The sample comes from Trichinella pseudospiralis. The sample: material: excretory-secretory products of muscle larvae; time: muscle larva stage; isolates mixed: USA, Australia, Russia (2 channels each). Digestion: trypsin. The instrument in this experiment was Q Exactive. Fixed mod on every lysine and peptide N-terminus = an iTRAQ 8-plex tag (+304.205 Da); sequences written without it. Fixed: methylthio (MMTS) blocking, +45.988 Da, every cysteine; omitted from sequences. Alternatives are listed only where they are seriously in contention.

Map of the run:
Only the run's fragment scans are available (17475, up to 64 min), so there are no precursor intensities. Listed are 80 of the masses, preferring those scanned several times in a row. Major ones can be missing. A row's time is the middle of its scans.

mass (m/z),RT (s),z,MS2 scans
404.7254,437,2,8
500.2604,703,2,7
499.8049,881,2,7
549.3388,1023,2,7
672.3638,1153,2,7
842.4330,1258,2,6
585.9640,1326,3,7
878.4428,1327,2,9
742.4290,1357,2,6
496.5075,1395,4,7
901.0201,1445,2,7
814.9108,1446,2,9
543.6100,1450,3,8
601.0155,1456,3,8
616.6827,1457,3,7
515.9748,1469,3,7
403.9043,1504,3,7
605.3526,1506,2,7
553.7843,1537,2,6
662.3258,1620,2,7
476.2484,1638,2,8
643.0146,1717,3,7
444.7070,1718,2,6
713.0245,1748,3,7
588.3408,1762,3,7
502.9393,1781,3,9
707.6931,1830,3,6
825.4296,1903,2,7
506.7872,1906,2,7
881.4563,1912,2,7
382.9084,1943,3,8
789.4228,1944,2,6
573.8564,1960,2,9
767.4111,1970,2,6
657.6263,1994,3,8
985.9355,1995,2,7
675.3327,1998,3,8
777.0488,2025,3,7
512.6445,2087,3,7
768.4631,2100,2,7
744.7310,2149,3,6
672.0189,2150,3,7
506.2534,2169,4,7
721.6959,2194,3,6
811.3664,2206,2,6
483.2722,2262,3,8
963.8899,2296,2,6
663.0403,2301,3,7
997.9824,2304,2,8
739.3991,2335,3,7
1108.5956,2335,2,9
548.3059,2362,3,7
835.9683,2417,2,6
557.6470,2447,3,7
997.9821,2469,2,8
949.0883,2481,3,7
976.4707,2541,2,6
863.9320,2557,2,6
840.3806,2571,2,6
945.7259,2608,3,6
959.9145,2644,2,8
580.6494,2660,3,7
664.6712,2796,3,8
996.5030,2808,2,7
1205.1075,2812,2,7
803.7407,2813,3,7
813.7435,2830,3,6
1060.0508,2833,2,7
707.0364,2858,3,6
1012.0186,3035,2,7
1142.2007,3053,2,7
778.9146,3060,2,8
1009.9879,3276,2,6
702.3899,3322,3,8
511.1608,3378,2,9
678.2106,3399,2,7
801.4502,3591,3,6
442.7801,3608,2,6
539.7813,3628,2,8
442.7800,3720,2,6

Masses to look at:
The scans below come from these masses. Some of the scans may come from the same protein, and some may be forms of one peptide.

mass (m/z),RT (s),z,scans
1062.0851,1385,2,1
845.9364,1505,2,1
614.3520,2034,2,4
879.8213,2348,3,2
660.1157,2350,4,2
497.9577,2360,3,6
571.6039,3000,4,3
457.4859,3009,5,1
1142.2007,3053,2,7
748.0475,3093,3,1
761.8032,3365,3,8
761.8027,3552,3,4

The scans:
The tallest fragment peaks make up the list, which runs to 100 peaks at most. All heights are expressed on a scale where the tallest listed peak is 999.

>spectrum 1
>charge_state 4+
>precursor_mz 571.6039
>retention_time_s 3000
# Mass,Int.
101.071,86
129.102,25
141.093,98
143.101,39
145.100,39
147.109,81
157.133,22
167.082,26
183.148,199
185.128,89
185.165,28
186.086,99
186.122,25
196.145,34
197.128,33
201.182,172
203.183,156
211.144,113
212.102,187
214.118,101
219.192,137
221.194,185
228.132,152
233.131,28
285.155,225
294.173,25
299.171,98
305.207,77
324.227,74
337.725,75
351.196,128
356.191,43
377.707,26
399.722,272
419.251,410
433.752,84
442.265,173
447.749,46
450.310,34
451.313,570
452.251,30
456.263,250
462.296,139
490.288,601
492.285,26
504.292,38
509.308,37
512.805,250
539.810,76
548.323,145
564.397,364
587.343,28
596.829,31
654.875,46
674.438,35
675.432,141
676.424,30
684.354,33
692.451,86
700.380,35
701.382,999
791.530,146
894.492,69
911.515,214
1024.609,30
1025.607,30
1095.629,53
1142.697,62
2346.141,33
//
Ion assignments:
451.313,y1+
564.397,y2+
692.451,y3+
791.530,y4+
419.251,b1+
490.288,b2+
587.343,b3+
701.382,b4+
911.515,b6+
1024.609,b7+
1095.629,b8+
675.432,y3-NH3+
684.354,b4-NH3+
894.492,b6-NH3+
462.296,a2+
157.133,internal-LA-CO
183.148,internal-PL-CO
185.128,internal-LA
186.086,internal-AN
186.122,internal-NV-CO
211.144,internal-PL
212.102,internal-PN
214.118,internal-NV
228.132,internal-VQ
285.155,internal-ANV
299.171,internal-LAN
324.227,internal-PLL
356.191,internal-ANVA
101.071,Q immonium
305.207,tag ion
1025.607,b7+ isotope
Rank 1: NAPNPLLANVAIVQIK
Confidence in the match: very high
From: Tissue-type plasminogen activator (Plat, A0A0V1JRY1)

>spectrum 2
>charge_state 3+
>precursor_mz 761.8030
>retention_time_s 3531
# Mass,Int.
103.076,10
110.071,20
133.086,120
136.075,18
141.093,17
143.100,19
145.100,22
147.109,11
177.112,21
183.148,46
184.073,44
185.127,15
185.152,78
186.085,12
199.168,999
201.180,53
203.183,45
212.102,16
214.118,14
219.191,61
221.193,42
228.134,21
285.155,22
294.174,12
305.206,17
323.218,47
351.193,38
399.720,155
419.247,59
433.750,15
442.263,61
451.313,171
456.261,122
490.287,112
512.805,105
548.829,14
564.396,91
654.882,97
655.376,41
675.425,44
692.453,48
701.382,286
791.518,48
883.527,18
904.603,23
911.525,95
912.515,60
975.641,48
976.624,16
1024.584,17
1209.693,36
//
Same neutral mass as scan 1, at another charge, but 9 min later. Shared peaks include scan 1's b1+, b2+, b4+, y1+, y2+, y3+ and y4+.
Ion assignments:
451.313,y1+
564.396,y2+
692.453,y3+
791.518,y4+
904.603,y5+
975.641,y6+
419.247,b1+
490.287,b2+
701.382,b4+
675.425,y3-NH3+
285.155,internal-ANV
Rank 1: NAPNPLLANVAIVQIK
Confidence in the match: very high
From: Tissue-type plasminogen activator (Plat, A0A0V1JRY1)

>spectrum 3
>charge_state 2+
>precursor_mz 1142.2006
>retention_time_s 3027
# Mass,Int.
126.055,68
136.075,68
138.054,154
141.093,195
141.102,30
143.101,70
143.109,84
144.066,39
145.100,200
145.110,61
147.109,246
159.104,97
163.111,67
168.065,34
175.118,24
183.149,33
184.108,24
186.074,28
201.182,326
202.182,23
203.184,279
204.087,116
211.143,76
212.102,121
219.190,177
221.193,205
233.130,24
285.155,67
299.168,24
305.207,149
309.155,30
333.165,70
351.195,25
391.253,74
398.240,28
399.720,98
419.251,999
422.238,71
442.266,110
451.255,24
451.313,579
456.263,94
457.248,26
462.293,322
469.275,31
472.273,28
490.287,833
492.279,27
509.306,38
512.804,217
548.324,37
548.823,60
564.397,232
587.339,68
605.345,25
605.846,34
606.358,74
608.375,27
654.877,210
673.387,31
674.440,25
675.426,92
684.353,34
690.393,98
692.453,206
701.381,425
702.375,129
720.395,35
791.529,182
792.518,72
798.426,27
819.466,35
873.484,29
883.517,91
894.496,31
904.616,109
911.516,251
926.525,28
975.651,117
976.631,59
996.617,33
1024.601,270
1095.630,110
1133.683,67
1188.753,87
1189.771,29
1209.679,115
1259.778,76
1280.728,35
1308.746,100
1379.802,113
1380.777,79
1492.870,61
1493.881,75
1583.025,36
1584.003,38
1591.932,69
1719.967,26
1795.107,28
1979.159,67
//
Same neutral mass as scan 1, in a different charge state and at about the same time. Shared peaks include scan 1's b4+, b6+, b7+, b8+, y1+, y2+, y3+ and y4+.
Ion assignments:
451.313,y1+
564.397,y2+
692.453,y3+
791.529,y4+
904.616,y5+
975.651,y6+
1188.753,y8+
1259.778,y9+
1583.025,y12+
419.251,b1+
490.287,b2+
587.339,b3+
701.381,b4+
798.426,b5+
911.516,b6+
1024.601,b7+
1095.630,b8+
1209.679,b9+
1308.746,b10+
1492.870,b12+
1591.932,b13+
1719.967,b14+
674.440,y3-H2O+
675.426,y3-NH3+
472.273,b2-H2O+
684.353,b4-NH3+
894.496,b6-NH3+
391.253,a1+
462.293,a2+
673.387,a4+
883.517,a6+
1133.683,precursor-NH3++
183.149,internal-PL-CO
184.108,internal-PN-CO
211.143,internal-PL
212.102,internal-PN
285.155,internal-ANV
299.168,internal-LAN
309.155,internal-PNP
422.238,internal-PNPL
509.306,internal-PLLAN
606.358,internal-PNPLLA
608.375,internal-PLLANV
305.207,tag ion
1493.881,b12+ isotope
Rank 1: NAPNPLLANVAIVQIK
Confidence in the match: very high
From: Tissue-type plasminogen activator (Plat, A0A0V1JRY1)

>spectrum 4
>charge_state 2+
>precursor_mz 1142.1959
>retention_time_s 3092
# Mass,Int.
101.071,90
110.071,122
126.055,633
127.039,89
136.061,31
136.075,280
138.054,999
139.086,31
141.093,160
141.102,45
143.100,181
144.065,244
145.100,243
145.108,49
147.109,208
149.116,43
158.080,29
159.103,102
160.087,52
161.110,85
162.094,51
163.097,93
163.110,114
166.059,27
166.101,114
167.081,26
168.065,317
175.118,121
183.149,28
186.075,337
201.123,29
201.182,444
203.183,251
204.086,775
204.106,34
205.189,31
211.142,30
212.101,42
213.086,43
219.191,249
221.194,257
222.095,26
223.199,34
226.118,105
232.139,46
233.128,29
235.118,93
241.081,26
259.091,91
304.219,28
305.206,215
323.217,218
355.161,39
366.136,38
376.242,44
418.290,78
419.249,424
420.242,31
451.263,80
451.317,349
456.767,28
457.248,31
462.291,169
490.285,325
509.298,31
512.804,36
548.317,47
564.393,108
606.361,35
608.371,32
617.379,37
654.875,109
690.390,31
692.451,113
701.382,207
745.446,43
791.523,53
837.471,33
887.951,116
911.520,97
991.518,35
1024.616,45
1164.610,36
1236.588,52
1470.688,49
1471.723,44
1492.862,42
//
Same neutral mass as scan 1, at another charge, but 2 min later. Recurring here: scan 1's b2+, b4+, b6+, b7+, y1+, y2+, y3+ and y4+.
Ion assignments:
451.317,y1+
564.393,y2+
692.451,y3+
791.523,y4+
419.249,b1+
490.285,b2+
701.382,b4+
911.520,b6+
1024.616,b7+
1492.862,b12+
462.291,a2+
101.071,Q immonium
Rank 1: NAPNPLLANVAIVQIK
Confidence in the match: very high
From: Tissue-type plasminogen activator (Plat, A0A0V1JRY1)

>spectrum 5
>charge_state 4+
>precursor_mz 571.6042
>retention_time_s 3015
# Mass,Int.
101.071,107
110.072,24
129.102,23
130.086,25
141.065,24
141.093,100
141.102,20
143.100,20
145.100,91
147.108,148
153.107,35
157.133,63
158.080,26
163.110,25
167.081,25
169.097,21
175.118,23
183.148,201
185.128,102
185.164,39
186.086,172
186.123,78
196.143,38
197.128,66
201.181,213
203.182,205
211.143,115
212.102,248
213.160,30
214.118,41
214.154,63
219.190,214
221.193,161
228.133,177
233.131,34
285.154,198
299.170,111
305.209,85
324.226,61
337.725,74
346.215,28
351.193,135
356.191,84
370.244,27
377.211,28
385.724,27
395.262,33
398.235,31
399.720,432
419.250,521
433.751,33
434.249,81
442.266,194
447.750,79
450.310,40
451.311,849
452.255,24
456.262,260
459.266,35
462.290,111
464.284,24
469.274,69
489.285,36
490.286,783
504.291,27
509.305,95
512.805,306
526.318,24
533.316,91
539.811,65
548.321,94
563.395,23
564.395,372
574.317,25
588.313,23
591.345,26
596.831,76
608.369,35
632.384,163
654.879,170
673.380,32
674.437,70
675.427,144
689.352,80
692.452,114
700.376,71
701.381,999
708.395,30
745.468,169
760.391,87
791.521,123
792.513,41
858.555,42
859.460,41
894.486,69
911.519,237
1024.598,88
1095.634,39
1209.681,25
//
Same neutral mass as scan 2, in a different charge state, but 9 min earlier. Recurring here: that scan's b1+, b2+, b4+, y1+, y2+, y3+ and y4+.
Ion assignments:
451.311,y1+
564.395,y2+
692.452,y3+
791.521,y4+
419.250,b1+
490.286,b2+
701.381,b4+
911.519,b6+
1024.598,b7+
1095.634,b8+
1209.681,b9+
675.427,y3-NH3+
894.486,b6-NH3+
462.290,a2+
285.154,internal-ANV
299.170,internal-LAN
324.226,internal-PLL
356.191,internal-ANVA
395.262,internal-PLLA
398.235,internal-LANV
509.305,internal-PLLAN
608.369,internal-PLLANV
101.071,Q immonium
305.209,tag ion
Rank 1: NAPNPLLANVAIVQIK
Confidence in the match: very high
From: Tissue-type plasminogen activator (Plat, A0A0V1JRY1)

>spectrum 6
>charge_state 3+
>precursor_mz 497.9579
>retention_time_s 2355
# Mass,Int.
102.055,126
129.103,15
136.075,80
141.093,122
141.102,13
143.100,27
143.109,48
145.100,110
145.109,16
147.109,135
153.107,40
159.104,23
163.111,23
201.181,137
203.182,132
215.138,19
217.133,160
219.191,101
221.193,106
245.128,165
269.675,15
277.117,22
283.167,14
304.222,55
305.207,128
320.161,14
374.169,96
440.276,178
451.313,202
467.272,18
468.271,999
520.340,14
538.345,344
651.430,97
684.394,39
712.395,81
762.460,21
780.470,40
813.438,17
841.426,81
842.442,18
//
Ion assignments:
451.313,y1+
538.345,y2+
269.675,y2++
651.430,y3+
780.470,y4+
468.271,b1+
712.395,b3+
841.426,b4+
520.340,y2-H2O+
762.460,y4-H2O+
440.276,a1+
684.394,a3+
813.438,a4+
217.133,internal-PF-CO
245.128,internal-PF
277.117,internal-FE
374.169,internal-PFE
102.055,E immonium
136.075,Y immonium
305.207,tag ion
Rank 1: YPFELSK
Confidence in the match: high
From: Tissue-type plasminogen activator (Plat, A0A0V1JRY1)

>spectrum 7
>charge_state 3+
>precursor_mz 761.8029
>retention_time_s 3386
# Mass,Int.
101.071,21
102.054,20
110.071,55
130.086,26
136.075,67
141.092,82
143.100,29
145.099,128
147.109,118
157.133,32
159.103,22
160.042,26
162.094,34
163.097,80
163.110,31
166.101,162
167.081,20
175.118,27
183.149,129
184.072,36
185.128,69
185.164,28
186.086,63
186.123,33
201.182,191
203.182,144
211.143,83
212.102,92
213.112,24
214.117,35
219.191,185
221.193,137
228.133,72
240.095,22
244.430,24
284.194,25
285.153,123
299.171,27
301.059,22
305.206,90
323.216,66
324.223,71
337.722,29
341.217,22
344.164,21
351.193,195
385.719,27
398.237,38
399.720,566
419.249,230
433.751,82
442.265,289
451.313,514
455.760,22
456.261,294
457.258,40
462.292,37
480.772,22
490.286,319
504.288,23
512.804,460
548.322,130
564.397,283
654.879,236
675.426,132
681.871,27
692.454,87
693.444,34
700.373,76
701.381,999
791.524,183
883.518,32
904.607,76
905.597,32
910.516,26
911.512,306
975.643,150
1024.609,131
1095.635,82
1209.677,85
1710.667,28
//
The same neutral mass as scan 3, at another charge, but 6 min later. Shared peaks include that scan's b8+, b9+, y1+, y2+, y3+, y4+, y5+ and y6+.
Ion assignments:
451.313,y1+
564.397,y2+
692.454,y3+
791.524,y4+
904.607,y5+
975.643,y6+
419.249,b1+
490.286,b2+
701.381,b4+
911.512,b6+
1024.609,b7+
1095.635,b8+
1209.677,b9+
675.426,y3-NH3+
462.292,a2+
883.518,a6+
284.194,internal-VAI
285.153,internal-ANV
324.223,internal-PLL
341.217,internal-IVQ
398.237,internal-LANV
101.071,Q immonium
Rank 1: NAPNPLLANVAIVQIK
Confidence in the match: very high
From: Tissue-type plasminogen activator (Plat, A0A0V1JRY1)

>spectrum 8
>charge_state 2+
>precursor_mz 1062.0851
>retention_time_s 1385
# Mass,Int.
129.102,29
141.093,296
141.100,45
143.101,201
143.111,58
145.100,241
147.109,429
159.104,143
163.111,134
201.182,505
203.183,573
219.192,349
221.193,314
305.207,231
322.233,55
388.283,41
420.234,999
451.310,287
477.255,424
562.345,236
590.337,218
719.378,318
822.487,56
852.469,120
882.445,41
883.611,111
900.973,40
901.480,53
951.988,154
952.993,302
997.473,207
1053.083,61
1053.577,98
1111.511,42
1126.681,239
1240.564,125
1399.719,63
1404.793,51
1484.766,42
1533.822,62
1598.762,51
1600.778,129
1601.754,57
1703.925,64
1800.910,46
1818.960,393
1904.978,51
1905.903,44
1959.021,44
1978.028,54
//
Ion assignments:
451.310,y1+
883.611,y2+
1126.681,y4+
1404.793,y6+
1533.822,y7+
1703.925,y9+
852.469,y9++
420.234,b1+
477.255,b2+
590.337,b3+
719.378,b4+
882.445,b5+
997.473,b6+
1111.511,b7+
1240.564,b8+
562.345,a3+
1053.083,precursor-H2O++
1053.577,precursor-NH3++
305.207,tag ion
Rank 1: DGIEYDNEKK
Confidence in the match: very high
From: Tissue-type plasminogen activator (Plat, A0A0V1JRY1)

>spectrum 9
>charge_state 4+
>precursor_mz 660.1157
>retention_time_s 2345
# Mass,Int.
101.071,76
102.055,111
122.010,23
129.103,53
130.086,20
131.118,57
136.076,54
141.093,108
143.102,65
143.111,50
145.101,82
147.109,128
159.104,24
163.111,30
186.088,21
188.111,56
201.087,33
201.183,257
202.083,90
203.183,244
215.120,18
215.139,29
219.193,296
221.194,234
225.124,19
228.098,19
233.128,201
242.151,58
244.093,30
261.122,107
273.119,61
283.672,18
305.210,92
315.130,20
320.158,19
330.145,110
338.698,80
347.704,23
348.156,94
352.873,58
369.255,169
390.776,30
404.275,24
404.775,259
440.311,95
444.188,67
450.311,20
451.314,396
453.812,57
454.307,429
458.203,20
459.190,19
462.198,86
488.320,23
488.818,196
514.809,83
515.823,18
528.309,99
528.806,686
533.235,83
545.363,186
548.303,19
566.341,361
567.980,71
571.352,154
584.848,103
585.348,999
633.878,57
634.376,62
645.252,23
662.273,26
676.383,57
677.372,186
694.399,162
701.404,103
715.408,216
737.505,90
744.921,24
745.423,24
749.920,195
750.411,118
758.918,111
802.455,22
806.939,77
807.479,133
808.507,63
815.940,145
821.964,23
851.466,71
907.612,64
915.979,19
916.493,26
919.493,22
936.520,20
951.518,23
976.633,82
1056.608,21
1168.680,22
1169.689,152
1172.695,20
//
Ion assignments:
451.314,y1+
566.341,y2+
283.672,y2++
694.399,y3+
347.704,y3++
807.479,y4+
936.520,y5+
737.505,b1+
369.255,b1++
404.775,b2++
907.612,b3+
454.307,b3++
1056.608,b4+
528.806,b4++
1169.689,b5+
585.348,b5++
633.878,b6++
715.408,b7++
758.918,b8++
815.940,b9++
851.466,b10++
915.979,b11++
676.383,y3-H2O+
677.372,y3-NH3+
338.698,y3-H2O++
919.493,y5-NH3+
749.920,b8-H2O++
750.411,b8-NH3++
806.939,b9-H2O++
201.087,internal-AE
233.128,internal-PY-CO
244.093,internal-QD
261.122,internal-PY
273.119,internal-SNA
315.130,internal-NAE
662.273,internal-PYSNAE
101.071,Q immonium
102.055,E immonium
136.076,Y immonium
305.210,tag ion
634.376,b6++ isotope
Rank 1: KAVCLPYSNAELQDK
Confidence in the match: very high
From: Tissue-type plasminogen activator (Plat, A0A0V1JRY1)

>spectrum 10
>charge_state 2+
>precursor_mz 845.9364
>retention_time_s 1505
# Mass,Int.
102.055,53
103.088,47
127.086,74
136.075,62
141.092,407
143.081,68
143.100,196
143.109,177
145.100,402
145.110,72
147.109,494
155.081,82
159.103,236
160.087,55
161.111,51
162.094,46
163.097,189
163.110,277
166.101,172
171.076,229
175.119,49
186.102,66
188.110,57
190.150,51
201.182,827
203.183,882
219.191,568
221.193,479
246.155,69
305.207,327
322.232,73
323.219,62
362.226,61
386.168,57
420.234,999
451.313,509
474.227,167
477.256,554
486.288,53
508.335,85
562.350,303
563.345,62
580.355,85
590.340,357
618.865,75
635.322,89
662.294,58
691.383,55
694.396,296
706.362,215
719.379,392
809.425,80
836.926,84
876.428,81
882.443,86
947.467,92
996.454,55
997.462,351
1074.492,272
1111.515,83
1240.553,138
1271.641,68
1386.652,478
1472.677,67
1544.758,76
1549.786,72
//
Relative to scan 8, this peptide measures about 432.30 Da lighter. The peaks in common include that scan's b2+, b3+, b4+, b5+, b6+, b7+, b8+ and y1+. Moved by the same mass: that scan's y4+ to 694.396 (y3+ here), y9+ to 1271.641 (y8+ here).
Ion assignments:
451.313,y1+
580.355,y2+
694.396,y3+
809.425,y4+
1271.641,y8+
420.234,b1+
477.256,b2+
590.340,b3+
719.379,b4+
882.443,b5+
997.462,b6+
1111.515,b7+
1240.553,b8+
562.350,a3+
691.383,a4+
836.926,precursor-H2O++
102.055,E immonium
136.075,Y immonium
305.207,tag ion
Rank 1: DGIEYDNEK
Confidence in the match: very high
From: Tissue-type plasminogen activator (Plat, A0A0V1JRY1)

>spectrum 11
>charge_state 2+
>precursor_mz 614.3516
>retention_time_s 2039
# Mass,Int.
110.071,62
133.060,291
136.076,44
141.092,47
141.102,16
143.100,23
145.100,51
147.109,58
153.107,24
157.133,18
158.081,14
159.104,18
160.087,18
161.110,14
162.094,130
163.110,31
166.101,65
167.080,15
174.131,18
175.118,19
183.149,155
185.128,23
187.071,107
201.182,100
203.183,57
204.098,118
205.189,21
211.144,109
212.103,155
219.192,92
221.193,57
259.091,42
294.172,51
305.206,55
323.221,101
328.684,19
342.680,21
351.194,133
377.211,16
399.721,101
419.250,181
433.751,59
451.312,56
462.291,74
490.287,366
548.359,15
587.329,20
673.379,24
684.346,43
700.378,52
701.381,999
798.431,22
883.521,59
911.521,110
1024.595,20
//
Relative to scan 4, this peptide measures about 1055.69 Da lighter. Recurring here: scan 4's b1+, b2+, b4+, b6+ and b7+.
Ion assignments:
133.060,y1+
204.098,y2+
419.250,b1+
490.287,b2+
587.329,b3+
701.381,b4+
798.431,b5+
911.521,b6+
1024.595,b7+
187.071,y2-NH3+
684.346,b4-NH3+
462.291,a2+
883.521,a6+
157.133,internal-LA-CO
183.149,internal-PL-CO
185.128,internal-LA
211.144,internal-PL
212.103,internal-PN
Rank 1: NAPNPLLAN
Confidence in the match: very high
From: Tissue-type plasminogen activator (Plat, A0A0V1JRY1)

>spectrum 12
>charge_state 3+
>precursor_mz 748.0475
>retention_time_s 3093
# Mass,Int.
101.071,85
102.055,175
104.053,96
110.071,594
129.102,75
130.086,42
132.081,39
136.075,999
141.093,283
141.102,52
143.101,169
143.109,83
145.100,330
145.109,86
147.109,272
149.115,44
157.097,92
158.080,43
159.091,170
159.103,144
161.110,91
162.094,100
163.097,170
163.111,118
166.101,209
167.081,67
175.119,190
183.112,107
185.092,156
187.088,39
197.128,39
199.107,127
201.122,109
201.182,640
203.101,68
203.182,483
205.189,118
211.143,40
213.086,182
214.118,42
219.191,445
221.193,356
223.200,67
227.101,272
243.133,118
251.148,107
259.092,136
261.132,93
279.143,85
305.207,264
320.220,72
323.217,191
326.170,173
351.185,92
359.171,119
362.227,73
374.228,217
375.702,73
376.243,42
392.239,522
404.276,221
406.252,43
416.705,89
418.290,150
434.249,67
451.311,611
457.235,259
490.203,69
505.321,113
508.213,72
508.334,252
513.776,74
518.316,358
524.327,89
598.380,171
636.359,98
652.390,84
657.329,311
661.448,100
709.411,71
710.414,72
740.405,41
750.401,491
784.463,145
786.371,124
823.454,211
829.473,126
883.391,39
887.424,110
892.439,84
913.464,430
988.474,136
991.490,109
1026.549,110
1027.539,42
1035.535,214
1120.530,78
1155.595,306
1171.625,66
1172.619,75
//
Ion assignments:
451.311,y1+
508.334,y2+
657.329,y3+
786.371,y4+
887.424,y5+
988.474,y6+
392.239,b1+
636.359,b3+
750.401,b4+
913.464,b5+
1026.549,b6+
1155.595,b7+
359.171,internal-PFN
102.055,E immonium
136.075,Y immonium
305.207,tag ion
Rank 1: SPFNYLEVTTECGK
Confidence in the match: very high
From: Tissue-type plasminogen activator (Plat, A0A0V1JRY1)

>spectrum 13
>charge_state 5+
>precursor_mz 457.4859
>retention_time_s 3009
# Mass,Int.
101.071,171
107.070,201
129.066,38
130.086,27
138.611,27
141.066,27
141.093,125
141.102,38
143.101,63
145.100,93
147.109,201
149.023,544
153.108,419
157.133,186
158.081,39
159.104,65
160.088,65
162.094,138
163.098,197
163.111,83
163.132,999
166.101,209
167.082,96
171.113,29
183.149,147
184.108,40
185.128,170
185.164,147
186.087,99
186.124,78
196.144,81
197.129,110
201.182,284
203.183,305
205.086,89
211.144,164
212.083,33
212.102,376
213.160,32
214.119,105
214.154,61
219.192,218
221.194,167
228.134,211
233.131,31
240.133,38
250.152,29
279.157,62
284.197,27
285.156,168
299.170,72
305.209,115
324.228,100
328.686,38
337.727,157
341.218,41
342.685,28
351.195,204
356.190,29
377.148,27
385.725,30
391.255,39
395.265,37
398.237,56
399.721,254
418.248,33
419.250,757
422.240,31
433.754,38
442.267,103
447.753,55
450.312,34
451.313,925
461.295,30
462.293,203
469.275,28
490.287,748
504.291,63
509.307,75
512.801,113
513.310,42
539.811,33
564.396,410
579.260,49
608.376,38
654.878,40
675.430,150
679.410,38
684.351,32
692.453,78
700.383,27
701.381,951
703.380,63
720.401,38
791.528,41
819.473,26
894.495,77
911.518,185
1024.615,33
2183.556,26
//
Same neutral mass as scan 5, in a different charge state and at about the same time. The peaks in common include that scan's b1+, b2+, b4+, b6+, y1+, y2+, y3+ and y4+.
Ion assignments:
451.313,y1+
564.396,y2+
692.453,y3+
791.528,y4+
419.250,b1+
490.287,b2+
701.381,b4+
911.518,b6+
675.430,y3-NH3+
684.351,b4-NH3+
894.495,b6-NH3+
391.255,a1+
462.293,a2+
299.170,internal-LAN
356.190,internal-ANVA
398.237,internal-LANV
509.307,internal-PLLAN
101.071,Q immonium
305.209,tag ion
Rank 1: NAPNPLLANVAIVQIK
Confidence in the match: very high
From: Tissue-type plasminogen activator (Plat, A0A0V1JRY1)

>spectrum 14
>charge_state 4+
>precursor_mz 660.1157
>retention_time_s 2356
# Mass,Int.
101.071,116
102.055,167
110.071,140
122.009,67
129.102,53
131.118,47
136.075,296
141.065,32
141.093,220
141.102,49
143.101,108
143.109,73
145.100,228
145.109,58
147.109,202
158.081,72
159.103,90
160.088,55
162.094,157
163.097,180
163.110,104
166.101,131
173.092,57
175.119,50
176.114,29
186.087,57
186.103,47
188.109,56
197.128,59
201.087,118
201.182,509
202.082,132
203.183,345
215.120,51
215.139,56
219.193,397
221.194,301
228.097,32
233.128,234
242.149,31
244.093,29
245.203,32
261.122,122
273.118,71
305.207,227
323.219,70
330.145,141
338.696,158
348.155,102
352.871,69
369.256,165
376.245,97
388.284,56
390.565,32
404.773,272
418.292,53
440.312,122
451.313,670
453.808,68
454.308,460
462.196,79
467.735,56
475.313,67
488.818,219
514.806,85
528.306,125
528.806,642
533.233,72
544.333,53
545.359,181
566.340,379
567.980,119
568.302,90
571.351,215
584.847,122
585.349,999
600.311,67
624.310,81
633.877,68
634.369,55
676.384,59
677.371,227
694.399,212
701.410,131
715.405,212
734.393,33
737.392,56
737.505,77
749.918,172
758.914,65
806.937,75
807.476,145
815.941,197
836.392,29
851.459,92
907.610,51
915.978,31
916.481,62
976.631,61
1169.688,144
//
Same precursor as scan 9 and at about the same time. Recurring here: that scan's b8++, b9++, b10++, b11++, y1+, y2+, y3+ and y4+.
Ion assignments:
451.313,y1+
566.340,y2+
694.399,y3+
807.476,y4+
737.505,b1+
369.256,b1++
404.773,b2++
907.610,b3+
454.308,b3++
528.806,b4++
1169.688,b5+
585.349,b5++
633.877,b6++
715.405,b7++
758.914,b8++
815.941,b9++
851.459,b10++
915.978,b11++
676.384,y3-H2O+
677.371,y3-NH3+
338.696,y3-H2O++
749.918,b8-H2O++
806.937,b9-H2O++
173.092,internal-AE-CO
186.087,internal-NA
201.087,internal-AE
202.082,internal-SN
233.128,internal-PY-CO
242.149,internal-LQ
244.093,internal-QD
261.122,internal-PY
273.118,internal-SNA
462.196,internal-PYSN
533.233,internal-PYSNA
101.071,Q immonium
102.055,E immonium
136.075,Y immonium
305.207,tag ion
916.481,b11++ isotope
Rank 1: KAVCLPYSNAELQDK
Confidence in the match: very high
From: Tissue-type plasminogen activator (Plat, A0A0V1JRY1)

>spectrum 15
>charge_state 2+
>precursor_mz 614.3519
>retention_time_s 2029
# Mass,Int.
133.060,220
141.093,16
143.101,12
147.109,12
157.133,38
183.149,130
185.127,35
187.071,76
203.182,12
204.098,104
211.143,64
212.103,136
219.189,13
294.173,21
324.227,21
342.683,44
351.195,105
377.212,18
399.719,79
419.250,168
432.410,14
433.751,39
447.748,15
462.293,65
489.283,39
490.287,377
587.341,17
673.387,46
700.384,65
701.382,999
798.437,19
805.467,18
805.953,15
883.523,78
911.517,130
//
Same precursor as scan 11 and at about the same time. Recurring here: scan 11's b1+, b2+, b3+, b4+, b5+, b6+, y1+ and y2+.
Ion assignments:
133.060,y1+
204.098,y2+
419.250,b1+
490.287,b2+
587.341,b3+
701.382,b4+
798.437,b5+
911.517,b6+
187.071,y2-NH3+
462.293,a2+
673.387,a4+
883.523,a6+
157.133,internal-LA-CO
183.149,internal-PL-CO
185.127,internal-LA
211.143,internal-PL
212.103,internal-PN
324.227,internal-PLL
Rank 1: NAPNPLLAN
Confidence in the match: very high
From: Tissue-type plasminogen activator (Plat, A0A0V1JRY1)

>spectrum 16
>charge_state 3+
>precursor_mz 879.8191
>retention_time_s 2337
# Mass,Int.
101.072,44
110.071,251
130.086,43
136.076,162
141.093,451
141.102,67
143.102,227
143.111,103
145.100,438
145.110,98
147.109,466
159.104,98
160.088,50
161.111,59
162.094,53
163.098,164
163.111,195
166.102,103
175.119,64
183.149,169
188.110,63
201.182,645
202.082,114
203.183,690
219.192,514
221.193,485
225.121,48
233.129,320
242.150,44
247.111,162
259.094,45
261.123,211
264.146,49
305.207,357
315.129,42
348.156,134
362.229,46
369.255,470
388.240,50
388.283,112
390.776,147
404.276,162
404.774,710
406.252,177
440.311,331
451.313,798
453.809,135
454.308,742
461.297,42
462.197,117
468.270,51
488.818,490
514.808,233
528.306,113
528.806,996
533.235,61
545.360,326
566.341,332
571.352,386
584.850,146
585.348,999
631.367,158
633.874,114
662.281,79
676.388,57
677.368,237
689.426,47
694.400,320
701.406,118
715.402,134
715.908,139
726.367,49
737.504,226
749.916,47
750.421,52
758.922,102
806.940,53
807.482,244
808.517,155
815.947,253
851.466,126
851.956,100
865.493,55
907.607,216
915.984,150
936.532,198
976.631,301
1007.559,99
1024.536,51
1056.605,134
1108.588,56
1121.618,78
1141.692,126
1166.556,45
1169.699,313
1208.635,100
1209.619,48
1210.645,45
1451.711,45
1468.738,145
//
The same neutral mass as scan 9, in a different charge state and at about the same time. Recurring here: scan 9's b9++, b10++, b11++, y1+, y2+, y3+, y4+ and y5+.
Ion assignments:
451.313,y1+
566.341,y2+
694.400,y3+
807.482,y4+
936.532,y5+
1007.559,y6+
1121.618,y7+
1208.635,y8+
1468.738,y10+
737.504,b1+
369.255,b1++
404.774,b2++
907.607,b3+
454.308,b3++
1056.605,b4+
528.806,b4++
1169.699,b5+
585.348,b5++
633.874,b6++
715.402,b7++
758.922,b8++
815.947,b9++
851.466,b10++
915.984,b11++
676.388,y3-H2O+
677.368,y3-NH3+
1451.711,y10-NH3+
726.367,y10-NH3++
749.916,b8-H2O++
750.421,b8-NH3++
806.940,b9-H2O++
1141.692,a5+
202.082,internal-SN
233.129,internal-PY-CO
261.123,internal-PY
315.129,internal-NAE
462.197,internal-PYSN
101.072,Q immonium
136.076,Y immonium
305.207,tag ion
715.908,b7++ isotope
Rank 1: KAVCLPYSNAELQDK
Confidence in the match: very high
From: Tissue-type plasminogen activator (Plat, A0A0V1JRY1)

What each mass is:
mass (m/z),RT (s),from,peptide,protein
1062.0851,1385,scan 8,DGIEYDNEKK,Plat
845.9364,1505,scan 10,DGIEYDNEK,Plat
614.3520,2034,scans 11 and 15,NAPNPLLAN,Plat
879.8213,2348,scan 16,KAVCLPYSNAELQDK,Plat
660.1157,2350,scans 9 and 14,KAVCLPYSNAELQDK,Plat
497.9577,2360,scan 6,YPFELSK,Plat
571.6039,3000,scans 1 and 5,NAPNPLLANVAIVQIK,Plat
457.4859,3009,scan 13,NAPNPLLANVAIVQIK,Plat
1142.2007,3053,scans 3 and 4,NAPNPLLANVAIVQIK,Plat
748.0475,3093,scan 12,SPFNYLEVTTECGK,Plat
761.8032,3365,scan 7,NAPNPLLANVAIVQIK,Plat
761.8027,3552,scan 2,NAPNPLLANVAIVQIK,Plat

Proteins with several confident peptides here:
- Scans 1, 2, 3, 4, 5, 6, 7, 8, 9, 10, 11, 12, 13, 14, 15 and 16: 7 peptides of Tissue-type plasminogen activator (Plat, A0A0V1JRY1). These scans cover residues 68-88 and 184-223 of its 375 residues.